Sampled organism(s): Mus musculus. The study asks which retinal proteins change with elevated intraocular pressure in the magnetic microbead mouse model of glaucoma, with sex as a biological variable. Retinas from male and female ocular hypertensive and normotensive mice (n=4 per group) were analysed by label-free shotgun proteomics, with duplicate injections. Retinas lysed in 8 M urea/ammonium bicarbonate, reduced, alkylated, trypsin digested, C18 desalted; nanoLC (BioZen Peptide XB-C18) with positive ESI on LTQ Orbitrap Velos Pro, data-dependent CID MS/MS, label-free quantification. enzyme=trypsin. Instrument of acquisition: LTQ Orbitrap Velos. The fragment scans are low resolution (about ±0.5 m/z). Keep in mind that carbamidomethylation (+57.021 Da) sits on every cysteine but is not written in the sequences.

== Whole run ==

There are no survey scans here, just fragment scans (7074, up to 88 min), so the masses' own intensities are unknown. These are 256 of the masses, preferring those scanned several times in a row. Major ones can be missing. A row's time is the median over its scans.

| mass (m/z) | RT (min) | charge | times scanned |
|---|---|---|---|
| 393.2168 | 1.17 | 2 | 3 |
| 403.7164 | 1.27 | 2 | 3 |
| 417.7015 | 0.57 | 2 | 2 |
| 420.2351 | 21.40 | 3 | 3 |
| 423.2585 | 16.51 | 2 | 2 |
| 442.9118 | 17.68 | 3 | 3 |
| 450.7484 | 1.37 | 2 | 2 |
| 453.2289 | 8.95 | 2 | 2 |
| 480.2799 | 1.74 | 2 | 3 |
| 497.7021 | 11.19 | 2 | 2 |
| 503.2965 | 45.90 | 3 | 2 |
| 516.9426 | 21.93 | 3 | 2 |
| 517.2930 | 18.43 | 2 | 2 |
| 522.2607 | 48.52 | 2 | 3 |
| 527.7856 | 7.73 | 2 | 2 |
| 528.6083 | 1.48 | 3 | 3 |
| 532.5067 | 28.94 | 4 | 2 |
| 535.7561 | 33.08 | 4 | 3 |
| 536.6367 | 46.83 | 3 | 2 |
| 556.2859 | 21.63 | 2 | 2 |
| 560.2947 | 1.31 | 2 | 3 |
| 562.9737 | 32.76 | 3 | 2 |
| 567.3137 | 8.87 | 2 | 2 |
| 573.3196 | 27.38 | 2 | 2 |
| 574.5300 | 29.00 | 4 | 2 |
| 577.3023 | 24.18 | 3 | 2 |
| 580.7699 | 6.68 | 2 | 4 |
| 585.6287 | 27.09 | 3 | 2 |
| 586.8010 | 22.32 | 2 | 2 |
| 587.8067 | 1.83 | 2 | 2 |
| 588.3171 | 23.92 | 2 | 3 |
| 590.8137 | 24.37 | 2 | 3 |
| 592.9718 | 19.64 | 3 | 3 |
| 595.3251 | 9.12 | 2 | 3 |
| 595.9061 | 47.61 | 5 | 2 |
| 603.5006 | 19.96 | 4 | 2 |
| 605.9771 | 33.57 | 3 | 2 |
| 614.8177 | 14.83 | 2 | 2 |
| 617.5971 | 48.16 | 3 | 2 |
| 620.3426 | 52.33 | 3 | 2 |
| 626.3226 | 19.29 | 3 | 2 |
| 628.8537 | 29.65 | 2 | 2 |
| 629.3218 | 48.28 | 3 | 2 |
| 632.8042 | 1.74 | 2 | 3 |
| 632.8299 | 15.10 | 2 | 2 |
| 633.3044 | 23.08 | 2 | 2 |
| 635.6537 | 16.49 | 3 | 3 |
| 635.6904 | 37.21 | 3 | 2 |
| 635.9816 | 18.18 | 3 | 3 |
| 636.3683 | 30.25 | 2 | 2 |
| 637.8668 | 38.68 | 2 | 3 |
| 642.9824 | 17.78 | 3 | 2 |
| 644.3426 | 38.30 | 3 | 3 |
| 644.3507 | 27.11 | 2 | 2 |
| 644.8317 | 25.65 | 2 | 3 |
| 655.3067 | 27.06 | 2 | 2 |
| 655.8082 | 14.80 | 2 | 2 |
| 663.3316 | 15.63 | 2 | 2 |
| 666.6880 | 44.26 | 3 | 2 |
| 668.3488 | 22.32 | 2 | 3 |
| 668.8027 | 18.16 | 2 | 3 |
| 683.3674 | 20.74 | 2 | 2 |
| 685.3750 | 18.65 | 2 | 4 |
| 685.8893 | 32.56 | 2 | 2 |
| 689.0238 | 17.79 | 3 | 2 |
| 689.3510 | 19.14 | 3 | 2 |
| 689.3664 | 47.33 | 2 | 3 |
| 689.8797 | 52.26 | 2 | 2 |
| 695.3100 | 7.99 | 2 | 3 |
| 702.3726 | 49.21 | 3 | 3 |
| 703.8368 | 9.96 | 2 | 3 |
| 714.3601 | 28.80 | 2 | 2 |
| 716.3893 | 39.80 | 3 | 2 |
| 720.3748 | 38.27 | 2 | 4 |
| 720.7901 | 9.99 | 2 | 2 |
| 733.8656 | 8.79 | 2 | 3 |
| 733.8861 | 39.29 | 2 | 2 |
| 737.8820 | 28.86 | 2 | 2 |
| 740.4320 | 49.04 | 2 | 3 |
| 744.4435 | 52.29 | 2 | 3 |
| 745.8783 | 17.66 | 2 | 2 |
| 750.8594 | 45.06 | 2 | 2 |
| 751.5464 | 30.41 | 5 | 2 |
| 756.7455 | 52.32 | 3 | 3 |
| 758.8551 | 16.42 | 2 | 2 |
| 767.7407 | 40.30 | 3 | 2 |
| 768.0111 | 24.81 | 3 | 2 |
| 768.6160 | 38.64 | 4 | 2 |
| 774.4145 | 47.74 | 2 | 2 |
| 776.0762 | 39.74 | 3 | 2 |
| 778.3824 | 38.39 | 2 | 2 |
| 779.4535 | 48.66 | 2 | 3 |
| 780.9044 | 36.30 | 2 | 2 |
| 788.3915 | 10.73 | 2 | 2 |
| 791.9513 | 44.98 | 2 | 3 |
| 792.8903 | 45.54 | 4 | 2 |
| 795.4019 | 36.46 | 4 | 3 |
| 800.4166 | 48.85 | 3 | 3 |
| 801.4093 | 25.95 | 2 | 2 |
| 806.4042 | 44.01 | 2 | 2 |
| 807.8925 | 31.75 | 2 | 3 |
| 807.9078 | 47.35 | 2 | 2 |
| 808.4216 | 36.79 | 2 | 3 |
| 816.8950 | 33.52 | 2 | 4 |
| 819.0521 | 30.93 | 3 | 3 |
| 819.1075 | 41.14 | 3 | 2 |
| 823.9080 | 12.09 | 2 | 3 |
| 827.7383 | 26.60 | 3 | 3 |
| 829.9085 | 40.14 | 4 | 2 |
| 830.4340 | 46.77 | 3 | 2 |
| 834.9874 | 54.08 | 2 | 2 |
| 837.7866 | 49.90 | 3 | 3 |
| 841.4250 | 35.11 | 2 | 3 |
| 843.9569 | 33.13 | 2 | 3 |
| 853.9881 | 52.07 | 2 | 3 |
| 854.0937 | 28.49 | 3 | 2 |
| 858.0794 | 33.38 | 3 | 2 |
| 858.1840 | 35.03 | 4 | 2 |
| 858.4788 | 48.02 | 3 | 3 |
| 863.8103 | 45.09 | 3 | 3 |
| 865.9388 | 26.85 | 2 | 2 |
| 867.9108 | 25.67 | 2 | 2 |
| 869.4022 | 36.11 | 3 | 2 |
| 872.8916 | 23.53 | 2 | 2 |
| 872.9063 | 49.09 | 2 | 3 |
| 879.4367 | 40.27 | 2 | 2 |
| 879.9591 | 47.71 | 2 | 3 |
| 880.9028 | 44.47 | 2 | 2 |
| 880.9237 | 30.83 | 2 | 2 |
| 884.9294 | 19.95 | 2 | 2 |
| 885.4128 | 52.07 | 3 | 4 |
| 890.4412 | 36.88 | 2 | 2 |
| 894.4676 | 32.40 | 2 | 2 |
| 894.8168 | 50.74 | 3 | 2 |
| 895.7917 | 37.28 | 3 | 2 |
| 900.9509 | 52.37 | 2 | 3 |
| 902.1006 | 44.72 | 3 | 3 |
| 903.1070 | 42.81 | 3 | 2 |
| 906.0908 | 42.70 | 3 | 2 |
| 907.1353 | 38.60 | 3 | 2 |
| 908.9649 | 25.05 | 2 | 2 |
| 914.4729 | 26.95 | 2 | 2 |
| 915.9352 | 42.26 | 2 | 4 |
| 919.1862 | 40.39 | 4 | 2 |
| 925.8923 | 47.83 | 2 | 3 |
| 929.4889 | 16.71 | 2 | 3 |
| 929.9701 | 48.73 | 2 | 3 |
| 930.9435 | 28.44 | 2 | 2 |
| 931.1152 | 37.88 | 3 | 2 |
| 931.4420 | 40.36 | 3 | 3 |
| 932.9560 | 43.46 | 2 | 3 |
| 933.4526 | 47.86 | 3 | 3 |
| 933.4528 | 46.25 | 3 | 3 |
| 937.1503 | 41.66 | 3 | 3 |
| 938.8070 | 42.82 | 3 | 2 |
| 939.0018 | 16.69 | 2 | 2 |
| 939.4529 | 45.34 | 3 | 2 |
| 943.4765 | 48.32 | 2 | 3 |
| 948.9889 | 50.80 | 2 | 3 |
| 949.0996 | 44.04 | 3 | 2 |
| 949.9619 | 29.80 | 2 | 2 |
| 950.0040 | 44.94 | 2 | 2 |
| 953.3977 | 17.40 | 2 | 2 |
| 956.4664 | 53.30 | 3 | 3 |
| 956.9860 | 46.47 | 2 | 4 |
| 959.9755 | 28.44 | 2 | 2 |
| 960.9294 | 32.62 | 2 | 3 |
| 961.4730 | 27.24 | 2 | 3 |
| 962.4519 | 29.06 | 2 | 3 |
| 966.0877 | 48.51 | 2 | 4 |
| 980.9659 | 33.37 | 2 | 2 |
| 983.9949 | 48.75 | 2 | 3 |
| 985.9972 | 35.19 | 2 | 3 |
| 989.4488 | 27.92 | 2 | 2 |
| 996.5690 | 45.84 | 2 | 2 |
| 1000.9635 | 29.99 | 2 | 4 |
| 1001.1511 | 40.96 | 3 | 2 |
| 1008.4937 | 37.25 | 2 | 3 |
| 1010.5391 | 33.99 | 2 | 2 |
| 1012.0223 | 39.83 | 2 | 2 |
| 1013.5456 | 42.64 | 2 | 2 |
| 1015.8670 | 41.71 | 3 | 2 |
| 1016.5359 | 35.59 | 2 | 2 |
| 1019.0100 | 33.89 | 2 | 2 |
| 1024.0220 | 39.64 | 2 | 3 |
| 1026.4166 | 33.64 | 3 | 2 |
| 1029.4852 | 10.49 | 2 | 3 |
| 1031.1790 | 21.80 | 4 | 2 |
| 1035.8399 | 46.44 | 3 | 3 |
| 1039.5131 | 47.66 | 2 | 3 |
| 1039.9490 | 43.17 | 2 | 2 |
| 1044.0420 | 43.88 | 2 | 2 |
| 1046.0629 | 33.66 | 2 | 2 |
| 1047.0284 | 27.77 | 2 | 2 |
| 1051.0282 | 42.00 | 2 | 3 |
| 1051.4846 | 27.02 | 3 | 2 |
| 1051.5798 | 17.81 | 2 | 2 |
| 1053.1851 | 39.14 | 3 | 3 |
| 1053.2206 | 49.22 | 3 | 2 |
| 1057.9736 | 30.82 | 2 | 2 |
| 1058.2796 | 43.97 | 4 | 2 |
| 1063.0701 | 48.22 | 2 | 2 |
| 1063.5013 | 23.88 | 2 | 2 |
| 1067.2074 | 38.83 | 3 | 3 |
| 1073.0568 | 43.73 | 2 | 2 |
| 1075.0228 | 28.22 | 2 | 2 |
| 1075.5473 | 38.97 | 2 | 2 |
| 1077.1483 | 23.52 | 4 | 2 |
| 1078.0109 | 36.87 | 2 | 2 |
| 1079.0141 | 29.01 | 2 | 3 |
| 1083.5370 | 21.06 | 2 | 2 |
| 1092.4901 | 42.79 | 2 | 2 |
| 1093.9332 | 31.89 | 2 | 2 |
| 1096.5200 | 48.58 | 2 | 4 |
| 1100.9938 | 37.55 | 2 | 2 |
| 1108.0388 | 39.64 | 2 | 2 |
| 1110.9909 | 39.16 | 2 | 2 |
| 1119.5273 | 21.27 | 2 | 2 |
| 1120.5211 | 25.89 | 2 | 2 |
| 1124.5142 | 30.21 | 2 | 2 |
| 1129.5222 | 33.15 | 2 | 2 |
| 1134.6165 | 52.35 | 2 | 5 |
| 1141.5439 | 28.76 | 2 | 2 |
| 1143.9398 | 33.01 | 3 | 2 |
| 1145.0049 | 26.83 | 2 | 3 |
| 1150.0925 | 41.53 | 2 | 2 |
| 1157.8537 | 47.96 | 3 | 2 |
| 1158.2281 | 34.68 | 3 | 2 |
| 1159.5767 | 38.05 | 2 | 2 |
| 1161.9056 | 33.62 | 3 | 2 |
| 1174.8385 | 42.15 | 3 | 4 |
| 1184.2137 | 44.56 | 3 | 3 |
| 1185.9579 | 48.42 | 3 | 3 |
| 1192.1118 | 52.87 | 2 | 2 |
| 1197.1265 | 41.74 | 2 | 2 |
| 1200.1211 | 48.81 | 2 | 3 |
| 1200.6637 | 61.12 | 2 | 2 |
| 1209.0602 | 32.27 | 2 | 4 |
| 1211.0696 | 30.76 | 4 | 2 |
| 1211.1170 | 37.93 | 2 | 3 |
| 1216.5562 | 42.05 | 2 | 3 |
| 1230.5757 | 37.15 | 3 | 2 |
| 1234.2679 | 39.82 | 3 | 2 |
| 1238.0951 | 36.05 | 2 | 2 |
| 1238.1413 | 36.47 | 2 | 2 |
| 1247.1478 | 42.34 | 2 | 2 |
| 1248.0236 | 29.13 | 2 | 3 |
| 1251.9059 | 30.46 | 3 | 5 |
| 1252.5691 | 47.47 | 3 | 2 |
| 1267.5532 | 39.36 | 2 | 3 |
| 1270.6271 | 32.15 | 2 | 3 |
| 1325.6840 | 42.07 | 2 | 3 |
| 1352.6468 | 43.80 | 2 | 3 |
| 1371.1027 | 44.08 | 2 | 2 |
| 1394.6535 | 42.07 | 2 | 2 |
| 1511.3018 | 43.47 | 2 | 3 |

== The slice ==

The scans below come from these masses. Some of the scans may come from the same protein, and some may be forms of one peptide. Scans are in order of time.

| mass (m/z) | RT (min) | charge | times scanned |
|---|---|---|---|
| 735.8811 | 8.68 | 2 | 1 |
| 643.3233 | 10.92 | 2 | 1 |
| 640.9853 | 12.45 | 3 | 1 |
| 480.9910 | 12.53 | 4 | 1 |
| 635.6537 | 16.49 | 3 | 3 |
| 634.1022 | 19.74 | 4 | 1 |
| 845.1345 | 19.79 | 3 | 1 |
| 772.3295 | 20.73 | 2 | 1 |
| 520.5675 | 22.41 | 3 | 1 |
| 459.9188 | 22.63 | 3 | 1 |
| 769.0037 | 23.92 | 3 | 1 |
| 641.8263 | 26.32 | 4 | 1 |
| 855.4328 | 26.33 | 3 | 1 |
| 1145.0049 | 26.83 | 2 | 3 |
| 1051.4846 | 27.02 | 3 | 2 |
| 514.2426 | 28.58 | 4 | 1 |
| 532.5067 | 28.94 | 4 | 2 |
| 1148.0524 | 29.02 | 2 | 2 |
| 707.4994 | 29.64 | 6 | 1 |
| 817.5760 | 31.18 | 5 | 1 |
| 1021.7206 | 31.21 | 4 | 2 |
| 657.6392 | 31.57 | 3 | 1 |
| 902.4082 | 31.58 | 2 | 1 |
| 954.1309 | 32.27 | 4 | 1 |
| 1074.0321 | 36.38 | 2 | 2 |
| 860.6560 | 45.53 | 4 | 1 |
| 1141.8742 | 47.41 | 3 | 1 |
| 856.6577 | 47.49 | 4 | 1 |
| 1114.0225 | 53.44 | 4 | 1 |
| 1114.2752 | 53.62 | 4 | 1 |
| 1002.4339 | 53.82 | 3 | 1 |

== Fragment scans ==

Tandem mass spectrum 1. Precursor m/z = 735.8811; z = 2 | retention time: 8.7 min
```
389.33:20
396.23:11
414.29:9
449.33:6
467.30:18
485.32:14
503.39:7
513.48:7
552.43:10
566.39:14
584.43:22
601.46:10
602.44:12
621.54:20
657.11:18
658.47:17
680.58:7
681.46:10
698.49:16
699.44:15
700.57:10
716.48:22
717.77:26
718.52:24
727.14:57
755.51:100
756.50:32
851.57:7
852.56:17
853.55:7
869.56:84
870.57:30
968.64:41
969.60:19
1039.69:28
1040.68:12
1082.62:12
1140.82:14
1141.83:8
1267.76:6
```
Ions assigned: y4 = 389.33; b5-H2O = 414.29; b6-H2O = 485.32; b6 = 503.39; b7-H2O or y6-NH3 = 584.43; y6 = 601.46; b7 = 602.44; y13^2 = 621.54; y14^2 = 657.11; y7 = 658.47; b8-H2O = 698.49; b8 = 716.48; prec-H2O^2 = 727.14; y8 = 755.51; y8 M+1 = 756.50; y9-H2O = 851.57; b10-H2O or y9-NH3 = 852.56; y9 = 869.56; b10 = 870.57; y10 = 968.64; y10 M+1 = 969.60; y11 = 1039.69; y11 M+1 = 1040.68; b12 = 1082.62; y12 = 1140.82; y12 M+1 = 1141.83; b14 = 1267.76
Sequence: ASATTAVNPGPDGKGK (almost certain, 99%)
Source protein: Beta-crystallin B1 (Crybb1, Q9WVJ5)

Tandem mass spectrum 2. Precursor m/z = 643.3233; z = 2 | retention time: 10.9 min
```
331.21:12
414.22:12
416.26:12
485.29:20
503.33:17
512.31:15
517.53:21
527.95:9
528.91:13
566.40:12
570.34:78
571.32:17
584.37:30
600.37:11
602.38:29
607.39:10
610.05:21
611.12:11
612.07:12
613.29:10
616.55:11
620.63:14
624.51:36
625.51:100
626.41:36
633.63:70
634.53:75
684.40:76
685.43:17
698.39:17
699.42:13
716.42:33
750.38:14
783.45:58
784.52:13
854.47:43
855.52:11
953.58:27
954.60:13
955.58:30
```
Against scan 1, the neutral mass is about 185.12 Da lighter. Shared peaks include that scan's b6, b7 and b8. Shifted by that mass: that scan's y6 to 416.26 (y4 here), y8 to 570.34 (y6 here), y9 to 684.40 (y7 here), y10 to 783.45 (y8 here), y11 to 854.47 (y9 here).
Ions assigned: b4 = 331.21; b5-H2O = 414.22; y4 = 416.26; b6-H2O = 485.29; b6 = 503.33; y11^2 = 528.91; y6 = 570.34; y6 M+1 = 571.32; b7-H2O = 584.37; b7 = 602.38; prec-H2O^2 = 634.53; y7 = 684.40; y7 M+1 = 685.43; b8-H2O = 698.39; b8 = 716.42; y8 = 783.45; y8 M+1 = 784.52; y9 = 854.47; y9 M+1 = 855.52; y10 = 955.58
Sequence: ASATTAVNPGPDGK (almost certain, 99%)
Source protein: Beta-crystallin B1 (Crybb1, Q9WVJ5)

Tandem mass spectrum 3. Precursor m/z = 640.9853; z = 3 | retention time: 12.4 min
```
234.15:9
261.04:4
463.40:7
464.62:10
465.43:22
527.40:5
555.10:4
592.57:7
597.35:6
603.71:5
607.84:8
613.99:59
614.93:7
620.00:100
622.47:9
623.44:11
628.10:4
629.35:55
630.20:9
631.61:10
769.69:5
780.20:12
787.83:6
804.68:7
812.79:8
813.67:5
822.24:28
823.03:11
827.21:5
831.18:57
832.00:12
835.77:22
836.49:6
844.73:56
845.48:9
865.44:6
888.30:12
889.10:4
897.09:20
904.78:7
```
Ions assigned: y2 = 234.15; b2 = 261.04; b9^2 = 555.10; b13^2 = 780.20; y14^2 = 831.18; b14-H2O^2 or b14-NH3^2 = 835.77; b14^2 = 844.73; b15^2 = 888.30; y15^2 = 904.78
Sequence: LM(ox)SFRPICSANHKESK (almost certain, 99%)
Source protein: Beta-crystallin A1 (Cryba1, P02525)

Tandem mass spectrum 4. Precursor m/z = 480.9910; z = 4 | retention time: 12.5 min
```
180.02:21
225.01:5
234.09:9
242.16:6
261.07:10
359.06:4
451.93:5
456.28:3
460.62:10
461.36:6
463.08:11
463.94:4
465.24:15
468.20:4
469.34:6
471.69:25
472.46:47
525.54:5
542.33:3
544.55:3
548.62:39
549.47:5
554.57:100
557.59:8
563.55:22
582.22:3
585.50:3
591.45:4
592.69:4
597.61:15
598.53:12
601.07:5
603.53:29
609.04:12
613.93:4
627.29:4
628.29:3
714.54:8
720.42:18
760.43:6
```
Ions assigned: y2 = 234.09; b2 = 261.07; y14^3 or b9^2 = 554.57; b14^3 = 563.55; y15^3 = 603.53; a6 = 720.42
Sequence: LM(ox)SFRPICSANHKESK (highly likely, 90%)
Source protein: Beta-crystallin A1 (Cryba1, P02525)

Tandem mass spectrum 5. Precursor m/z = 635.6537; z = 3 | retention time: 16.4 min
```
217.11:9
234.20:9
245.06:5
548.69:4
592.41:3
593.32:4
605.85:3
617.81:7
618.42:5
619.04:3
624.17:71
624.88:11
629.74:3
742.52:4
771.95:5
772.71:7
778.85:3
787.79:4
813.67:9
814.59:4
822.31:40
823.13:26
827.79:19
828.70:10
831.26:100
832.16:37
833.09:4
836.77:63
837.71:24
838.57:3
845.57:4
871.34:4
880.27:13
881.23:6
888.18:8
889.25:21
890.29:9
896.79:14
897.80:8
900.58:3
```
Against scan 3, the neutral mass is about 15.99 Da lighter. Recurring here: that scan's y2 and y14^2. Moved by the same mass, divided by the ion's charge: scan 3's b2 to 245.06, b13^2 to 771.95, b14^2 to 836.77, b15^2 to 880.27, y15^2 to 896.79.
Ions assigned: a2 or y2-NH3 = 217.11; y2 = 234.20; b2 = 245.06; b5-NH3 = 618.42; y6 = 742.52; b13^2 = 771.95; y7 = 813.67; y7 M+1 = 814.59; y14^2 = 831.26; b14^2 = 836.77; b7 = 845.57; b15^2 = 880.27; y15^2 = 896.79; y8 = 900.58
Sequence: LMSFRPICSANHKESK (almost certain, 99%)
Source protein: Beta-crystallin A1 (Cryba1, P02525)

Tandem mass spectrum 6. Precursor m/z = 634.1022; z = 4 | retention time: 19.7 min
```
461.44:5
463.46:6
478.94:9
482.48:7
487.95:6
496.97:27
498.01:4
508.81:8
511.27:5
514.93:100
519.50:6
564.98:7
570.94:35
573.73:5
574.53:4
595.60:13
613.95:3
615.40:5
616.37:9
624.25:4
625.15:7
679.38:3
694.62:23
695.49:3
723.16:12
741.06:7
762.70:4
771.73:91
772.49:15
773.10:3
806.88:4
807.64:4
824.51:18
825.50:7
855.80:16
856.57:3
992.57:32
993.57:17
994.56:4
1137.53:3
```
Ions assigned: b11^2 = 461.44; b12^2 = 496.97; y16-H2O^3 = 508.81; y16^3 = 514.93; y18^3 = 570.94; b14^2 = 573.73; y12^2 = 595.60; y14^2 = 694.62; y15^2 = 723.16; y16^2 = 771.73; b10 = 824.51; y18^2 = 855.80; b12 = 992.57
Sequence: GKGAPSTGPAPAPGPTPVPASVPRPAAK (highly likely, 90%)
Source protein: Beta-crystallin B1 (Crybb1, Q9WVJ5)

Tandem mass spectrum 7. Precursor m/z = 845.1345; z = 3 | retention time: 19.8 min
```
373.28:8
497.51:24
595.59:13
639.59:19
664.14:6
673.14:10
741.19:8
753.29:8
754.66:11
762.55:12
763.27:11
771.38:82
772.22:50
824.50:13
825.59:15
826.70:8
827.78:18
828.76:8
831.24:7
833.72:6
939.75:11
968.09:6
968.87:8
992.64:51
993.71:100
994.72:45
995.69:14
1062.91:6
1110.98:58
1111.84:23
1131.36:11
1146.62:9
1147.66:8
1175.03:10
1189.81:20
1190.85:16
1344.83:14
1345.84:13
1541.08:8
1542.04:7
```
Same neutral mass as scan 6, in a different charge state and at about the same time. Shared peaks include that scan's b10, b12 and y12^2.
Ions assigned: y12^2 = 595.59; y6 = 639.59; b16-H2O^2 = 664.14; b16^2 = 673.14; y24^3 = 741.19; b18^2 or y16^2 = 771.38; b10 = 824.50; y8 = 825.59; y8 M+1 = 826.70; y20^2 = 939.75; y21^2 = 968.09; b12 = 992.64; y10 = 993.71; y10 M+1 = 994.72; y24^2 = 1110.98; b14 or y25^2 = 1146.62; y26^2 = 1175.03; y12 = 1189.81; y12 M+1 = 1190.85; b16 = 1344.83; b16 M+1 = 1345.84; b18 = 1541.08
Sequence: GKGAPSTGPAPAPGPTPVPASVPRPAAK (highly likely, 90%)
Source protein: Beta-crystallin B1 (Crybb1, Q9WVJ5)

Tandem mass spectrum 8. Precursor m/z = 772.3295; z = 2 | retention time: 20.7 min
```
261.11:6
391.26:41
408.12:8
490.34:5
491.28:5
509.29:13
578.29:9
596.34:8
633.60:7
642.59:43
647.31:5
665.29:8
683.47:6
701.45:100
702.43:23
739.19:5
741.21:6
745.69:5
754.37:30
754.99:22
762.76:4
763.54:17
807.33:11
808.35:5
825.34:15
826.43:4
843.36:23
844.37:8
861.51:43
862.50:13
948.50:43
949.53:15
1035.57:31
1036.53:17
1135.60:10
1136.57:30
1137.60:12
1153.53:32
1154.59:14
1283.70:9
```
Ions assigned: b2 = 261.11; y3 = 391.26; b3 = 408.12; y4 = 490.34; b4-H2O = 491.28; b4 = 509.29; b5-H2O = 578.29; b5 = 596.34; y11-H2O^2 = 633.60; y11^2 = 642.59; b6-H2O = 665.29; y6 = 701.45; y6 M+1 = 702.43; prec-H2O^2 = 763.54; b7-H2O = 825.34; b7-H2O M+1 = 826.43; b7 = 843.36; y7 = 861.51; y7 M+1 = 862.50; y8 = 948.50; y8 M+1 = 949.53; y9 = 1035.57; y9 M+1 = 1036.53; b10-H2O = 1135.60; y10 = 1136.57; y10 M+1 = 1137.60; b10 = 1153.53; b10 M+1 = 1154.59; y11 = 1283.70
Sequence: MEFTSSCPNVSER (almost certain, 99%)
Source protein: Beta-crystallin A1 (Cryba1, P02525)

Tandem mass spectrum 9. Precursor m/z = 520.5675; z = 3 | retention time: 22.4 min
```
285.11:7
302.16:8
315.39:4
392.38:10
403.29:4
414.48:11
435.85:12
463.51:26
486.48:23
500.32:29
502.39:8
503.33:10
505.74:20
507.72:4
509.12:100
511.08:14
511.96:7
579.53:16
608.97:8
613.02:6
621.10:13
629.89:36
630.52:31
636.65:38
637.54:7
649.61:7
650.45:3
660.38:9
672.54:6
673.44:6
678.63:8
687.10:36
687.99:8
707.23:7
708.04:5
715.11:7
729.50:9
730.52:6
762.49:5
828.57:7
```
Ions assigned: b2 = 302.16; y6^2 = 392.38; b3 = 403.29; y7^2 = 435.85; y8^2 = 486.48; y9^2 = 579.53; y10^2 = 629.89; y11^2 = 687.10
Sequence: WDTWTSSYRSDR (almost certain, 99%)
Source protein: Beta-crystallin B1 (Crybb1, Q9WVJ5)

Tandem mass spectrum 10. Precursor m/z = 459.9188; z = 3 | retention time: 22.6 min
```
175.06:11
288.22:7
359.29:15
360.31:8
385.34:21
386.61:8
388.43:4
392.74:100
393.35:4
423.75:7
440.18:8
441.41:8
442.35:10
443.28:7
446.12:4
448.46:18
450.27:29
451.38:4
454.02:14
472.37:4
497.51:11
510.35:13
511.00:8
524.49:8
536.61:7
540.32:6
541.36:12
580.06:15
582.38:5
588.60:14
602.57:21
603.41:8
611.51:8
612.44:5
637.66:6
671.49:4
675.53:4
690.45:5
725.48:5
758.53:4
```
Ions assigned: y1 or a2 = 175.06; y2 = 288.22; b3 = 359.29; y3 = 385.34; y6^2 = 388.43; y9^3 = 392.74; b4 = 472.37; b8^2 = 497.51; y8^2 = 510.35; y4-NH3 = 524.49; y4 = 541.36; y9^2 = 588.60; b10^2 = 602.57; y5-NH3 = 671.49; b6 = 690.45; y6-NH3 = 758.53
Sequence: SDRLMSFRPIR (almost certain, 99%)
Source protein: Beta-crystallin B1 (Crybb1, Q9WVJ5)

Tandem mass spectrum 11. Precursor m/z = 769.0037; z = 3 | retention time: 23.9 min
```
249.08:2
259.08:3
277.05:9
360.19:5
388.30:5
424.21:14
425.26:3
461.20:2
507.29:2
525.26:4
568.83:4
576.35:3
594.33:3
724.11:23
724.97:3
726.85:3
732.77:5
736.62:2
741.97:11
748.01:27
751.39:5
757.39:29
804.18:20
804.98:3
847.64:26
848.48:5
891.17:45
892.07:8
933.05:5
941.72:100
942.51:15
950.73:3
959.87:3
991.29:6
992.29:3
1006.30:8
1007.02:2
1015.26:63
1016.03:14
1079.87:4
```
Ions assigned: a2 = 249.08; b2-H2O = 259.08; b2 = 277.05; y3 = 388.30; b3 = 424.21; b3 M+1 = 425.26; b4-H2O = 507.29; b4 = 525.26; y9^2 = 568.83; b10-H2O^2 = 576.35; y12^2 = 724.11; y13^2 = 804.18; y14^2 = 847.64; y15^2 = 891.17; y16^2 = 941.72; y17^2 = 1015.26; y18^2 = 1079.87
Sequence: M(ox)EFTSSCPNVSERNFDNVR (almost certain, 99%)
Source protein: Beta-crystallin A1 (Cryba1, P02525)

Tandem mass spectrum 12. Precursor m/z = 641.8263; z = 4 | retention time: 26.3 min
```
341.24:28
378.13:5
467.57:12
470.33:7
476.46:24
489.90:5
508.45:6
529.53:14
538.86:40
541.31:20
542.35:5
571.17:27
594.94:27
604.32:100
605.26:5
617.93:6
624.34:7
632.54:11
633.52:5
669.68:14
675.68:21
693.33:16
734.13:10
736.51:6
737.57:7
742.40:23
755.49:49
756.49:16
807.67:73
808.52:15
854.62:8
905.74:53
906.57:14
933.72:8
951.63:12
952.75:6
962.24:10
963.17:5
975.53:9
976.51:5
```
Ions assigned: y3 = 341.24; y4 = 470.33; y9^2 = 476.46; b12^3 = 538.86; y5 or b4 = 541.31; b14^3 = 604.32; y6-H2O = 624.34; y17^3 or b16^3 = 675.68; b11^2 = 734.13; b18^3 = 742.40; y7 = 755.49; y7 M+1 = 756.49; b12^2 = 807.67; y8 = 854.62; b14^2 = 905.74; y9 = 951.63; y9 M+1 = 952.75; b15^2 = 962.24; b7-NH3 = 975.53; b7-NH3 M+1 = 976.51
Sequence: LRDRQWHQEGCFPVLTAEPPK (almost certain, 99%)
Source protein: Beta-crystallin B1 (Crybb1, Q9WVJ5)

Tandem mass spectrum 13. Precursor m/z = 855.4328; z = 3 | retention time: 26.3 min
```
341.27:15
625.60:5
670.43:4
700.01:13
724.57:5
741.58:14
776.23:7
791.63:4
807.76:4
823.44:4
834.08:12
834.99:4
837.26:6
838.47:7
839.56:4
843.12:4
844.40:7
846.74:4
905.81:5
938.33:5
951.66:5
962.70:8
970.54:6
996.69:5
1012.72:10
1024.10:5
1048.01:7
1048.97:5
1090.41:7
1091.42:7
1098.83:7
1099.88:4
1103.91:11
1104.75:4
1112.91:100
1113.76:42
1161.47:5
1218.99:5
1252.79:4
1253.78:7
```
Ions assigned: y3 = 341.27; b6-NH3 = 838.47; b6-NH3 M+1 = 839.56; y9 = 951.66; y17^2 or b16^2 = 1012.72; b17^2 = 1048.01; b18-H2O^2 or b18-NH3^2 = 1103.91; b18^2 = 1112.91
Sequence: LRDRQWHQEGCFPVLTAEPPK (highly likely, 90%)
Source protein: Beta-crystallin B1 (Crybb1, Q9WVJ5)

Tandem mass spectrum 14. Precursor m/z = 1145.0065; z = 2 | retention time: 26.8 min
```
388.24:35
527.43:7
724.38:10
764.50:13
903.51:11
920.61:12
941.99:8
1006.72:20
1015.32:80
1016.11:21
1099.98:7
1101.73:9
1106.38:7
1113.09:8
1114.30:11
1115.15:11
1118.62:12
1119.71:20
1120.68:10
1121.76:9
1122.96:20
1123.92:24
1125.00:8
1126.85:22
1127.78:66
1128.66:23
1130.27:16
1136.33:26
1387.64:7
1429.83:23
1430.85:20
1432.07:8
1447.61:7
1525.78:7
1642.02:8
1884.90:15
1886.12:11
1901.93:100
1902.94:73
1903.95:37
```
Ions assigned: y3 = 388.24; y6 = 764.50; y7-NH3 = 903.51; y7 = 920.61; y17^2 = 1015.32; y9-H2O = 1118.62; y9-NH3 = 1119.71; y9-NH3 M+1 = 1120.68; prec-H2O^2 = 1136.33; y12-NH3 = 1429.83; y12-NH3 M+1 = 1430.85; b13 = 1525.78; b16-NH3 = 1884.90; b16 = 1901.93; b16 M+1 = 1902.94
Sequence: MEFTSSCPNVSERNFDNVR (highly likely, 90%)
Source protein: Beta-crystallin A1 (Cryba1, P02525)

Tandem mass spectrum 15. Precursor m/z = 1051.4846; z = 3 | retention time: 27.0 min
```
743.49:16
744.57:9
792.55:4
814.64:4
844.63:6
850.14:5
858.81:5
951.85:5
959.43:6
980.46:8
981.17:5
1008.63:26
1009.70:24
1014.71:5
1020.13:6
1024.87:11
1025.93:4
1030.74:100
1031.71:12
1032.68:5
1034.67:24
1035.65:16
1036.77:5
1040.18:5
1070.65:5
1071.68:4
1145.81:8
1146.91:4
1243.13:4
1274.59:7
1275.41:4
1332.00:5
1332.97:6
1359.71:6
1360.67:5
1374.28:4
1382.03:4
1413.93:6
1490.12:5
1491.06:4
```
Ions assigned: b8-H2O = 959.43; y24^3 = 980.46; y19^2 = 1145.81
Sequence: ITIYDQENFQGKRM(ox)EFTSSCPNVSER (highly likely, 90%)
Source protein: Beta-crystallin A1 (Cryba1, P02525)

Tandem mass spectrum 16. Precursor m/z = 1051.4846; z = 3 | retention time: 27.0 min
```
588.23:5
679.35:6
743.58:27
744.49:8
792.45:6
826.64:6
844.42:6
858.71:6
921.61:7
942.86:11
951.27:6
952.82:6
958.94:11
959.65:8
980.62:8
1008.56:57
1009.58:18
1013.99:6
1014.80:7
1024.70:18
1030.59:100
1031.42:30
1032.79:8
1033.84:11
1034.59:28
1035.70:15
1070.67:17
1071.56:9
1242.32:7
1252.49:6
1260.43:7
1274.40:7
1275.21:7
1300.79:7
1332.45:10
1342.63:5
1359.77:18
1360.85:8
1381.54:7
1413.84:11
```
Ions assigned: b5-H2O = 588.23; y14^2 = 858.71; y23^3 or y16-NH3^2 = 942.86; y16^2 = 951.27; y25^3 = 1013.99; b10 = 1252.49; y21^2 = 1274.40; b21^2 = 1275.21; b22^2 = 1332.45; b23^2 = 1381.54
Sequence: ITIYDQENFQGKRM(ox)EFTSSCPNVSER (highly likely, 90%)
Source protein: Beta-crystallin A1 (Cryba1, P02525)

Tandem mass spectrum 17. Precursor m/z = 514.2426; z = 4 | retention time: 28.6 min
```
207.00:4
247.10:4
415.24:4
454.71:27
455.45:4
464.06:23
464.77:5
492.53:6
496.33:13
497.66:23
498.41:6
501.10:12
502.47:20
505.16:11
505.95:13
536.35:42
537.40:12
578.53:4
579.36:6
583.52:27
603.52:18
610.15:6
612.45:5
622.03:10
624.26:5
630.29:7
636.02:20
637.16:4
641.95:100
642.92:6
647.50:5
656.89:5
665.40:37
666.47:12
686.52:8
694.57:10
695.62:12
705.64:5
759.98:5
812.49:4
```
Ions assigned: b2 = 247.10; b11^3 = 464.06; y5 = 536.35; y5 M+1 = 537.40; y15^3 = 603.52; b10^2 = 622.03; y16^3 = 641.95; y6 = 665.40; y6 M+1 = 666.47; b11^2 = 695.62; b12^2 = 759.98; y7 = 812.49
Sequence: MDSQEHKICLFEGANFK (highly likely, 90%)
Source protein: Beta-crystallin B1 (Crybb1, Q9WVJ5)

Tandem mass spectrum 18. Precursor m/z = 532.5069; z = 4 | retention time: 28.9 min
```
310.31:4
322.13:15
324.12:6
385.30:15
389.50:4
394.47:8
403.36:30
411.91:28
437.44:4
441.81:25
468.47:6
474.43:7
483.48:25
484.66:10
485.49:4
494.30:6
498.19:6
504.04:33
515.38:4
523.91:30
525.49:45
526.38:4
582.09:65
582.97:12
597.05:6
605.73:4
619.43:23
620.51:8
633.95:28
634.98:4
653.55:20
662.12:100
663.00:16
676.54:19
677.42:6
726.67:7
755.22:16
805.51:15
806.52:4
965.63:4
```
Ions assigned: b5^2 = 310.31; b3 = 385.30; b7^2 = 403.36; y7^2 = 411.91; y3 = 437.44; y11^3 = 441.81; y8^2 = 468.47; b8^2 = 483.48; y4 = 494.30; y13^3 = 504.04; b4-NH3 = 515.38; y9^2 = 525.49; y10^2 = 582.09; b10^2 = 597.05; b5 = 619.43; b5 M+1 = 620.51; b11^2 = 653.55; y11^2 = 662.12; b6 = 676.54; b6 M+1 = 677.42; y12^2 = 726.67; y13^2 = 755.22; b7 = 805.51; b7 M+1 = 806.52; b8 = 965.63
Sequence: RVEFSGECLNLGDRGFDR (almost certain, 99%)
Source protein: Beta-crystallin B1 (Crybb1, Q9WVJ5)

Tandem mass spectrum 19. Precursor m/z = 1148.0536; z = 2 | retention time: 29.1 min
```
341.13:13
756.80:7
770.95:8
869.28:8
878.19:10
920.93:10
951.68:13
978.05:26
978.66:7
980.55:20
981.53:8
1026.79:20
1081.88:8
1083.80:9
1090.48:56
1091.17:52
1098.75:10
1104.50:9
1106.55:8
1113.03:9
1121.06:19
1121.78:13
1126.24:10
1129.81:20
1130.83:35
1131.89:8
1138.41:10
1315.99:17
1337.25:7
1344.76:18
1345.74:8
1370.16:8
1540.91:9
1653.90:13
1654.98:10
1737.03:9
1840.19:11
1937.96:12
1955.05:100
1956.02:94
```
Ions assigned: b12^2 = 770.95; b14^2 = 878.19; y9 = 951.68; b16^2 = 978.05; b7 = 980.55; b7 M+1 = 981.53; b17^2 = 1026.79; y18-H2O^2 = 1081.88; y18^2 = 1090.48; y10 = 1098.75; y12 = 1315.99; b10 = 1344.76; b10 M+1 = 1345.74; b12 = 1540.91; b13 = 1653.90; b13 M+1 = 1654.98; b14-H2O = 1737.03; b16-NH3 = 1937.96; b16 = 1955.05; b16 M+1 = 1956.02
Sequence: DRQWHQEGCFPVLTAEPPK (almost certain, 99%)
Source protein: Beta-crystallin B1 (Crybb1, Q9WVJ5)

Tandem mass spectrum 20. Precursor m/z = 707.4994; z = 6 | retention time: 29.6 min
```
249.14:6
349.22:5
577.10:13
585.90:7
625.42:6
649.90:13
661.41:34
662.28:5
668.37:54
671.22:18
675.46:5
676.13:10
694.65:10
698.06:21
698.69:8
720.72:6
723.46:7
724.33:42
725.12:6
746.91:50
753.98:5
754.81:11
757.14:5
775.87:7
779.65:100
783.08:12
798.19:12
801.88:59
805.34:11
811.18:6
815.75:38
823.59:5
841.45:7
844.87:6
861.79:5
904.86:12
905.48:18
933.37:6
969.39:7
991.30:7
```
Ions assigned: b3 = 349.22; b5 = 625.42; y17^3 = 661.41; y17^2 = 991.30
Sequence: GYQYILECDHHGGDYKHWPEWGSHAQTSQIQSIRR (about even, 60%)
Source protein: Beta-crystallin A1 (Cryba1, P02525), if the peptide is right

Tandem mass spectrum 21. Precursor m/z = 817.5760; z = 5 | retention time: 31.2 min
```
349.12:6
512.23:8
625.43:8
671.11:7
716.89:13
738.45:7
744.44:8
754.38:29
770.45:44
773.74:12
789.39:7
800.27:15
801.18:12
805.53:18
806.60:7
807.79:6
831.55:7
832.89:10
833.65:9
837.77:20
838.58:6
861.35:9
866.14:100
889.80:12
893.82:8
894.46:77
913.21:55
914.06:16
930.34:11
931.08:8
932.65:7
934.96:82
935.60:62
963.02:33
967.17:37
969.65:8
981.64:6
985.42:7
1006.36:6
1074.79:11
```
Ions assigned: b3 = 349.12; b4 = 512.23; b5 = 625.43; y17^3 = 671.11; y18^3 = 716.89; b6 = 738.45; y6 = 744.44; b18^3 = 754.38; y14^2 = 800.27; y7 = 831.55; y16^2 = 913.21; y8 = 932.65; y25^3 = 981.64; y17^2 = 1006.36; y18^2 = 1074.79
Sequence: GYQYILECDHHGGDYKHWPEWGSHAQTSQIQSIR (highly likely, 90%)
Source protein: Beta-crystallin A1 (Cryba1, P02525)

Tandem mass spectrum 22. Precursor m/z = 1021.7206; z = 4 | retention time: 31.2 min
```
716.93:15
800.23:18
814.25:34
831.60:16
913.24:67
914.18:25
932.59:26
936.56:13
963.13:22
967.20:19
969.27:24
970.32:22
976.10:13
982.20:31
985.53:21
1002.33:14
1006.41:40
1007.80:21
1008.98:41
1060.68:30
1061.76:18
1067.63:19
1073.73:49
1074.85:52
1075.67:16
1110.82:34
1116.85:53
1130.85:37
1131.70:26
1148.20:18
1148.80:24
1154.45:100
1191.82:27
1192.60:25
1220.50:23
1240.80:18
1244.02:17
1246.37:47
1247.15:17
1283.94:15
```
The same neutral mass as scan 21, in a different charge state and at about the same time. The peaks in common include scan 21's y7, y8, y14^2, y16^2, y17^2, y18^2 and y18^3.
Ions assigned: y18^3 = 716.93; y14^2 = 800.23; y7 = 831.60; y16^2 = 913.24; y8 = 932.59; b16^2 = 969.27; y17^2 = 1006.41; b25^3 = 1008.98; y9 = 1060.68; y9 M+1 = 1061.76; y18^2 = 1074.85; b18^2 = 1130.85; y30^3 = 1191.82; y20^2 = 1220.50; b20^2 = 1244.02; y31^3 = 1246.37
Sequence: GYQYILECDHHGGDYKHWPEWGSHAQTSQIQSIR (highly likely, 90%)
Source protein: Beta-crystallin A1 (Cryba1, P02525)

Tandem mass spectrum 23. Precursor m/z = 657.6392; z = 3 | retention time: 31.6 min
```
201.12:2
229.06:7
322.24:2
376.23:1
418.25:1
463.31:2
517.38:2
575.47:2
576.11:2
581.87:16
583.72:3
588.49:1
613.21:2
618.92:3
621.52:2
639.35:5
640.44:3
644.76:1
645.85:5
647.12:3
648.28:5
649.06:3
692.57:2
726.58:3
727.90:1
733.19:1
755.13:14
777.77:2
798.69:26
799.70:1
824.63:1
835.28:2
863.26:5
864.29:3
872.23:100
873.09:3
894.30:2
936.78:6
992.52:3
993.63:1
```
Compared with scan 18, the neutral mass is about 156.10 Da lighter. Recurring here: that scan's y12^2 and y13^2. Shifted by that mass: that scan's b3 to 229.06 (b2 here).
Ions assigned: a2 = 201.12; b2 = 229.06; y10^2 or y15^3 = 581.87; y12^2 = 726.58; y13^2 = 755.13; y14^2 = 798.69; y15^2 = 872.23; y16^2 = 936.78
Sequence: VEFSGECLNLGDRGFDR (highly likely, 90%)
Source protein: Beta-crystallin B1 (Crybb1, Q9WVJ5)

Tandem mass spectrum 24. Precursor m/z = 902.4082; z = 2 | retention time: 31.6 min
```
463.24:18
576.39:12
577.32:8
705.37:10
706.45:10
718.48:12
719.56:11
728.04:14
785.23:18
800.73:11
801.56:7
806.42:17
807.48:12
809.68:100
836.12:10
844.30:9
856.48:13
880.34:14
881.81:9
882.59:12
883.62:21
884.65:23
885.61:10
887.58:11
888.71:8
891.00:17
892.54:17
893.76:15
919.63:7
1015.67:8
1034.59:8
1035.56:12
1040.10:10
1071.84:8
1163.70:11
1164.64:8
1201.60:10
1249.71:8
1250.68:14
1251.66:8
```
Ions assigned: y11^2 = 728.04; y12^2 = 809.68; y8 = 1015.67; y9 = 1201.60
Sequence: GEYPRWDTWTSSYR (highly likely, 90%)
Source protein: Beta-crystallin B1 (Crybb1, Q9WVJ5)

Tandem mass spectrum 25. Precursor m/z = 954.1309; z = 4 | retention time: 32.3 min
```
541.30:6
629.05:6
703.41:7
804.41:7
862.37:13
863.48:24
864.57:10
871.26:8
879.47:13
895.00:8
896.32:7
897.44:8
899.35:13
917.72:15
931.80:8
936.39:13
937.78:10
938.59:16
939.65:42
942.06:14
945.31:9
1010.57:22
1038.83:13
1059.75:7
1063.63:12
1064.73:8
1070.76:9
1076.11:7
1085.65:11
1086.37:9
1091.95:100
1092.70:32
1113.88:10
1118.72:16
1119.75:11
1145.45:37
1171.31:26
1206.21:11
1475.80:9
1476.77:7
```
Ions assigned: b4 = 541.30; y6 = 703.41; b19^3 = 804.41; y14^2 = 862.37; y7 = 863.48; y7 M+1 = 864.57; b21^3 = 879.47; b22^3 = 917.72; y23^3 = 939.65; y25^3 = 1010.57; y26^3 = 1059.75; y9 = 1063.63; y9 M+1 = 1064.73; b26^3 = 1076.11; y27^3 = 1091.95; y18^2 or b27^3 = 1113.88; y28^3 = 1145.45; b19^2 = 1206.21
Sequence: YGCCPM(ox)PN(deam)AICCSDHLHCCPQDTVCDLIQSK (more likely than not, 65%); YGCCPM(ox)PNAICCSDHLHCCPQ(deam)DTVCDLIQSK (less likely, 10%)
Same sequence; the site is what is uncertain.
Source protein: Progranulin (Grn, P28798), if the peptide is right

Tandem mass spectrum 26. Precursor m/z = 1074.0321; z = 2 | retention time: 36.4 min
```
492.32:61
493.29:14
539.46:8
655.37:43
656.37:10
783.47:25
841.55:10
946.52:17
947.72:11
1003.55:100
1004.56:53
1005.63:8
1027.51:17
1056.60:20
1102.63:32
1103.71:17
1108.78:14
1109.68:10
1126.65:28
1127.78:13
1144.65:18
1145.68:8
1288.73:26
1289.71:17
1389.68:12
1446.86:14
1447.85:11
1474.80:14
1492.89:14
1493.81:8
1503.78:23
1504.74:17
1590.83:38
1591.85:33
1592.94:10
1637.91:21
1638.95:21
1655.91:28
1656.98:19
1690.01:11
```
Ions assigned: y4 = 492.32; y4 M+1 = 493.29; b6-H2O = 539.46; y5 = 655.37; y5 M+1 = 656.37; y6 = 783.47; b10-H2O = 841.55; y7 = 946.52; y7 M+1 = 947.72; y8 = 1003.55; y8 M+1 = 1004.56; y9 = 1102.63; y9 M+1 = 1103.71; b12-H2O = 1126.65; b12-H2O M+1 = 1127.78; b12 = 1144.65; b12 M+1 = 1145.68; y10 = 1288.73; y10 M+1 = 1289.71; y11 = 1389.68; y12 = 1446.86; y12 M+1 = 1447.85; b15-H2O = 1474.80; b15 = 1492.89; b15 M+1 = 1493.81; y13 = 1503.78; y13 M+1 = 1504.74; y14 = 1590.83; y14 M+1 = 1591.85; b16-H2O = 1637.91; b16-H2O M+1 = 1638.95; b16 = 1655.91; b16 M+1 = 1656.98; y15 = 1690.01
Sequence: VGSITVSGGTWVGYQYPGYR (almost certain, 99%)
Source protein: Beta-crystallin B1 (Crybb1, Q9WVJ5)

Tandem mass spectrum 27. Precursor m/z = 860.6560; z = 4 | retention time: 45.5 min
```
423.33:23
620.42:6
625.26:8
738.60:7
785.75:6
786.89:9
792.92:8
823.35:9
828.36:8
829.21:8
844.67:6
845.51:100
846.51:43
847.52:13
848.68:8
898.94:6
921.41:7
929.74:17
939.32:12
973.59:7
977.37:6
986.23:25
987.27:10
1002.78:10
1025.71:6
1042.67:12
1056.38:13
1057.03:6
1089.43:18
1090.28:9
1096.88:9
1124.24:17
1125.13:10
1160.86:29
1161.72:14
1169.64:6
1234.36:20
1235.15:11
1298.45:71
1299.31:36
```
Ions assigned: y7^2 = 423.33; y5 = 620.42; b5 = 625.26; b6 = 738.60; b20^3 = 823.35; y7-NH3 = 828.36; y7 = 845.51; y7 M+1 = 846.51; b15^2 or y23^3 = 939.32; y8 = 973.59; b26^3 = 1056.38; b27^3 = 1089.43; b17^2 = 1096.88; b19^2 = 1160.86; b20^2 = 1234.36; b21^2 = 1298.45
Sequence: GYQYLLEPGDFRHWNEWGAFQPQM(ox)QAVR (highly likely, 90%)
Source protein: Beta-crystallin B1 (Crybb1, Q9WVJ5)

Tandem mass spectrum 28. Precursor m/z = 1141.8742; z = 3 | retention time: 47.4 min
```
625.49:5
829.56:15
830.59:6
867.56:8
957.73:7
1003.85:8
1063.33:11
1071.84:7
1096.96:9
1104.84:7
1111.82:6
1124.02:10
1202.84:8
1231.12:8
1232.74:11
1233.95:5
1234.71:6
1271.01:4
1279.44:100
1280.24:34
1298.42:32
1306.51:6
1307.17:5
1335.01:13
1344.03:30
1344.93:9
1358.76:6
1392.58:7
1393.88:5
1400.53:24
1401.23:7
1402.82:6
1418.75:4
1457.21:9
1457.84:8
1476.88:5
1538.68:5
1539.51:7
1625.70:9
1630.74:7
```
Relative to scan 27, this peptide measures about 15.99 Da lighter. The peaks in common include scan 27's b5, b17^2 and b21^2. Shifted by that mass: scan 27's y7 to 829.56, y8 to 957.73.
Ions assigned: b5 = 625.49; y7 = 829.56; y7 M+1 = 830.59; b7 = 867.56; y8 = 957.73; b16^2 = 1003.85; b17^2 = 1096.96; y11 = 1232.74; y21^2 = 1279.44; b21^2 = 1298.42; y22-H2O^2 = 1335.01; y22^2 = 1344.03; y23^2 = 1400.53; y12 = 1418.75; b27^2 = 1625.70
Sequence: GYQYLLEPGDFRHWNEWGAFQPQMQAVR (highly likely, 90%)
Source protein: Beta-crystallin B1 (Crybb1, Q9WVJ5)

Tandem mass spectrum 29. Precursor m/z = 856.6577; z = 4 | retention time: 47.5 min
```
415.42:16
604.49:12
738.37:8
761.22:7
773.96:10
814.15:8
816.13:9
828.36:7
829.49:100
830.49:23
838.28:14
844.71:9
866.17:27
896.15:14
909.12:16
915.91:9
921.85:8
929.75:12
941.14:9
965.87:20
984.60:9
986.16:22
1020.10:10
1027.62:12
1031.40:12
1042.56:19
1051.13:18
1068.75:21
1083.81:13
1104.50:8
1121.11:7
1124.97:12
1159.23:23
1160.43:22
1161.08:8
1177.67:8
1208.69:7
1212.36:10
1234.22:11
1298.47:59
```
Compared with scan 27, this peptide measures about 15.99 Da lighter. Shared peaks include that scan's b6, b20^2 and b21^2. Moved by the same mass, divided by the ion's charge: that scan's b26^3 to 1051.13, y5 to 604.49, y7 to 829.49, y7^2 to 415.42.
Ions assigned: y7^2 = 415.42; y5 = 604.49; b6 = 738.37; y7 = 829.49; y7 M+1 = 830.49; y22^3 = 896.15; b23^3 = 941.14; b26^3 = 1051.13; y26^3 = 1068.75; y9 = 1104.50; b18^2 = 1124.97; b20^2 = 1234.22; b21^2 = 1298.47
Sequence: GYQYLLEPGDFRHWNEWGAFQPQMQAVR (highly likely, 90%)
Source protein: Beta-crystallin B1 (Crybb1, Q9WVJ5)

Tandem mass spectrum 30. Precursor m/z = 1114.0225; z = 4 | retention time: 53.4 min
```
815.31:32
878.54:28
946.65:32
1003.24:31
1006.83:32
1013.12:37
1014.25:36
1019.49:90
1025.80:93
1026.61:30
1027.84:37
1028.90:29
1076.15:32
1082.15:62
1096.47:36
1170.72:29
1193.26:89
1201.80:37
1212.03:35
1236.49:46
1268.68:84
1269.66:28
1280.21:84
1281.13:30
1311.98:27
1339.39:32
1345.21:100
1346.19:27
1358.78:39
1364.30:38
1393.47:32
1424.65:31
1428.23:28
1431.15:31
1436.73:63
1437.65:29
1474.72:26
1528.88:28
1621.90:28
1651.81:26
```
Ions assigned: y8 = 878.54; b15^2 = 946.65; b16^2 = 1003.24; y9 = 1025.80; y9 M+1 = 1026.61; y10 = 1212.03; y11 = 1268.68; y11 M+1 = 1269.66; b32^3 = 1311.98; b23^2 = 1428.23; b36^3 = 1436.73; b27^2 = 1621.90
Sequence: ITIFEKENFIGRQWEICDDYPSLQAMGWFNNEVGSMK (highly likely, 90%)
Source protein: Beta-crystallin A1 (Cryba1, P02525)

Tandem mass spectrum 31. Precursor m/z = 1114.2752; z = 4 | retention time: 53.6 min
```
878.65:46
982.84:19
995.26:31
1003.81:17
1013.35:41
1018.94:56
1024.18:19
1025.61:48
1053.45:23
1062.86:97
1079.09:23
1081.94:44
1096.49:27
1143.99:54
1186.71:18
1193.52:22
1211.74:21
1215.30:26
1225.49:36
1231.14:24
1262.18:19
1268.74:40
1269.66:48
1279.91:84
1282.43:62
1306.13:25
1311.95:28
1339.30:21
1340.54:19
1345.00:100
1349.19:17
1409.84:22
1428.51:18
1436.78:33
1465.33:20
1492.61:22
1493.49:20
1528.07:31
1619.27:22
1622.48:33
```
Ions assigned: y8 = 878.65; y9 = 1025.61; b26^3 = 1062.86; b27^3 = 1081.94; b28^3 = 1143.99; y10 = 1211.74; y21^2 = 1225.49; y11 = 1268.74; b20^2 = 1279.91; b32^3 = 1311.95; b33^3 = 1345.00; b23^2 = 1428.51; b36^3 = 1436.78; b24^2 = 1492.61; b25^2 = 1528.07
Sequence: ITIFEKENFIGRQWEICDDYPSLQAMGWFNNEVGSMK picked at isotope +1 (highly likely, 85%)
Source protein: Beta-crystallin A1 (Cryba1, P02525)

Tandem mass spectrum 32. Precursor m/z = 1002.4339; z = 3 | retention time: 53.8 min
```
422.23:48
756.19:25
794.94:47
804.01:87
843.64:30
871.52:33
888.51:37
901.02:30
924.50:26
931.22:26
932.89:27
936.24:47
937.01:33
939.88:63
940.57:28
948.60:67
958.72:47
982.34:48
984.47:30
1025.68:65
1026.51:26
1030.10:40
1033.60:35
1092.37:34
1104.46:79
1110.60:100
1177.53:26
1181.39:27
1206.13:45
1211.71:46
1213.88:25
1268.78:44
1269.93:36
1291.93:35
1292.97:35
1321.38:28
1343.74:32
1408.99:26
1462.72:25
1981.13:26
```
Relative to scan 30, the neutral mass is about 1447.78 Da lighter. Recurring here: that scan's y9, y10 and y11.
Ions assigned: y4 = 422.23; b13-H2O^2 = 794.94; b13^2 = 804.01; y17^2 = 948.60; b16-H2O^2 = 982.34; y9 = 1025.68; y9 M+1 = 1026.51; y18^2 = 1030.10; b8 = 1110.60; y10 = 1211.71; y11 = 1268.78; y11 M+1 = 1269.93; b22^2 = 1321.38; b16 = 1981.13
Sequence: QWEICDDYPSLQAMGWFNNEVGSMK (highly likely, 90%)
Source protein: Beta-crystallin A1 (Cryba1, P02525)

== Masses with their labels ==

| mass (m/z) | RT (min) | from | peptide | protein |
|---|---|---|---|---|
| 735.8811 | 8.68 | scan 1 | ASATTAVNPGPDGKGK | Crybb1 |
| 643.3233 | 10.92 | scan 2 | ASATTAVNPGPDGK | Crybb1 |
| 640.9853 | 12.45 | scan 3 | LM(ox)SFRPICSANHKESK | Cryba1 |
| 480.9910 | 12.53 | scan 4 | LM(ox)SFRPICSANHKESK | Cryba1 |
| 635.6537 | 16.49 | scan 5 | LMSFRPICSANHKESK | Cryba1 |
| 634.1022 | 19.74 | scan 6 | GKGAPSTGPAPAPGPTPVPASVPRPAAK | Crybb1 |
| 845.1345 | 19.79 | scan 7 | GKGAPSTGPAPAPGPTPVPASVPRPAAK | Crybb1 |
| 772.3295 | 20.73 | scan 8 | MEFTSSCPNVSER | Cryba1 |
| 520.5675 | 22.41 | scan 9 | WDTWTSSYRSDR | Crybb1 |
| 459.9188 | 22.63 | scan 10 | SDRLMSFRPIR | Crybb1 |
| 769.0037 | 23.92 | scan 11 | M(ox)EFTSSCPNVSERNFDNVR | Cryba1 |
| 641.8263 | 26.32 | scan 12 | LRDRQWHQEGCFPVLTAEPPK | Crybb1 |
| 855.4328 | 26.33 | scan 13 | LRDRQWHQEGCFPVLTAEPPK | Crybb1 |
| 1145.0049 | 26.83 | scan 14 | MEFTSSCPNVSERNFDNVR | Cryba1 |
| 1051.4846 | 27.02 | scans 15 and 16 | ITIYDQENFQGKRM(ox)EFTSSCPNVSER | Cryba1 |
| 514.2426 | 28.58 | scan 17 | MDSQEHKICLFEGANFK | Crybb1 |
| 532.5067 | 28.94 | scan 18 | RVEFSGECLNLGDRGFDR | Crybb1 |
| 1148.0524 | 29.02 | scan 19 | DRQWHQEGCFPVLTAEPPK | Crybb1 |
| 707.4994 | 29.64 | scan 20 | GYQYILECDHHGGDYKHWPEWGSHAQTSQIQSIRR (uncertain) | Cryba1, if the peptide is right |
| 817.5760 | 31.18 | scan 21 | GYQYILECDHHGGDYKHWPEWGSHAQTSQIQSIR | Cryba1 |
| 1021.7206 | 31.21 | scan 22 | GYQYILECDHHGGDYKHWPEWGSHAQTSQIQSIR | Cryba1 |
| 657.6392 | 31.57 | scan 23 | VEFSGECLNLGDRGFDR | Crybb1 |
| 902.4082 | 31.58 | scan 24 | GEYPRWDTWTSSYR | Crybb1 |
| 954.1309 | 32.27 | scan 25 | YGCCPM(ox)PN(deam)AICCSDHLHCCPQDTVCDLIQSK (uncertain) | Grn, if the peptide is right |
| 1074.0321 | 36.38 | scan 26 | VGSITVSGGTWVGYQYPGYR | Crybb1 |
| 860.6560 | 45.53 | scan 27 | GYQYLLEPGDFRHWNEWGAFQPQM(ox)QAVR | Crybb1 |
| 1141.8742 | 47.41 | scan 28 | GYQYLLEPGDFRHWNEWGAFQPQMQAVR | Crybb1 |
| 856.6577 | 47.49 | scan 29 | GYQYLLEPGDFRHWNEWGAFQPQMQAVR | Crybb1 |
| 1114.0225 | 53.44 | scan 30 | ITIFEKENFIGRQWEICDDYPSLQAMGWFNNEVGSMK | Cryba1 |
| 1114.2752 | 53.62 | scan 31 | ITIFEKENFIGRQWEICDDYPSLQAMGWFNNEVGSMK picked at isotope +1 | Cryba1 |
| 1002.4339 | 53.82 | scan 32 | QWEICDDYPSLQAMGWFNNEVGSMK | Cryba1 |

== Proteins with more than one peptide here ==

- Scans 1, 2, 6, 7, 9, 10, 12, 13, 17, 18, 19, 23, 24, 26, 27, 28 and 29: 13 peptides of Beta-crystallin B1 (Crybb1, Q9WVJ5). These scans cover residues 7-48, 71-88, 117-158, 181-228 and 230-250 of its 250 residues.
- Scans 3, 4, 5, 8, 11, 14, 15, 16, 21, 22, 30, 31 and 32: 7 peptides of Beta-crystallin A1 (Cryba1, P02525). These scans cover residues 16-47, 93-145 and 161-194 of its 198 residues. Scan 20 may belong here too.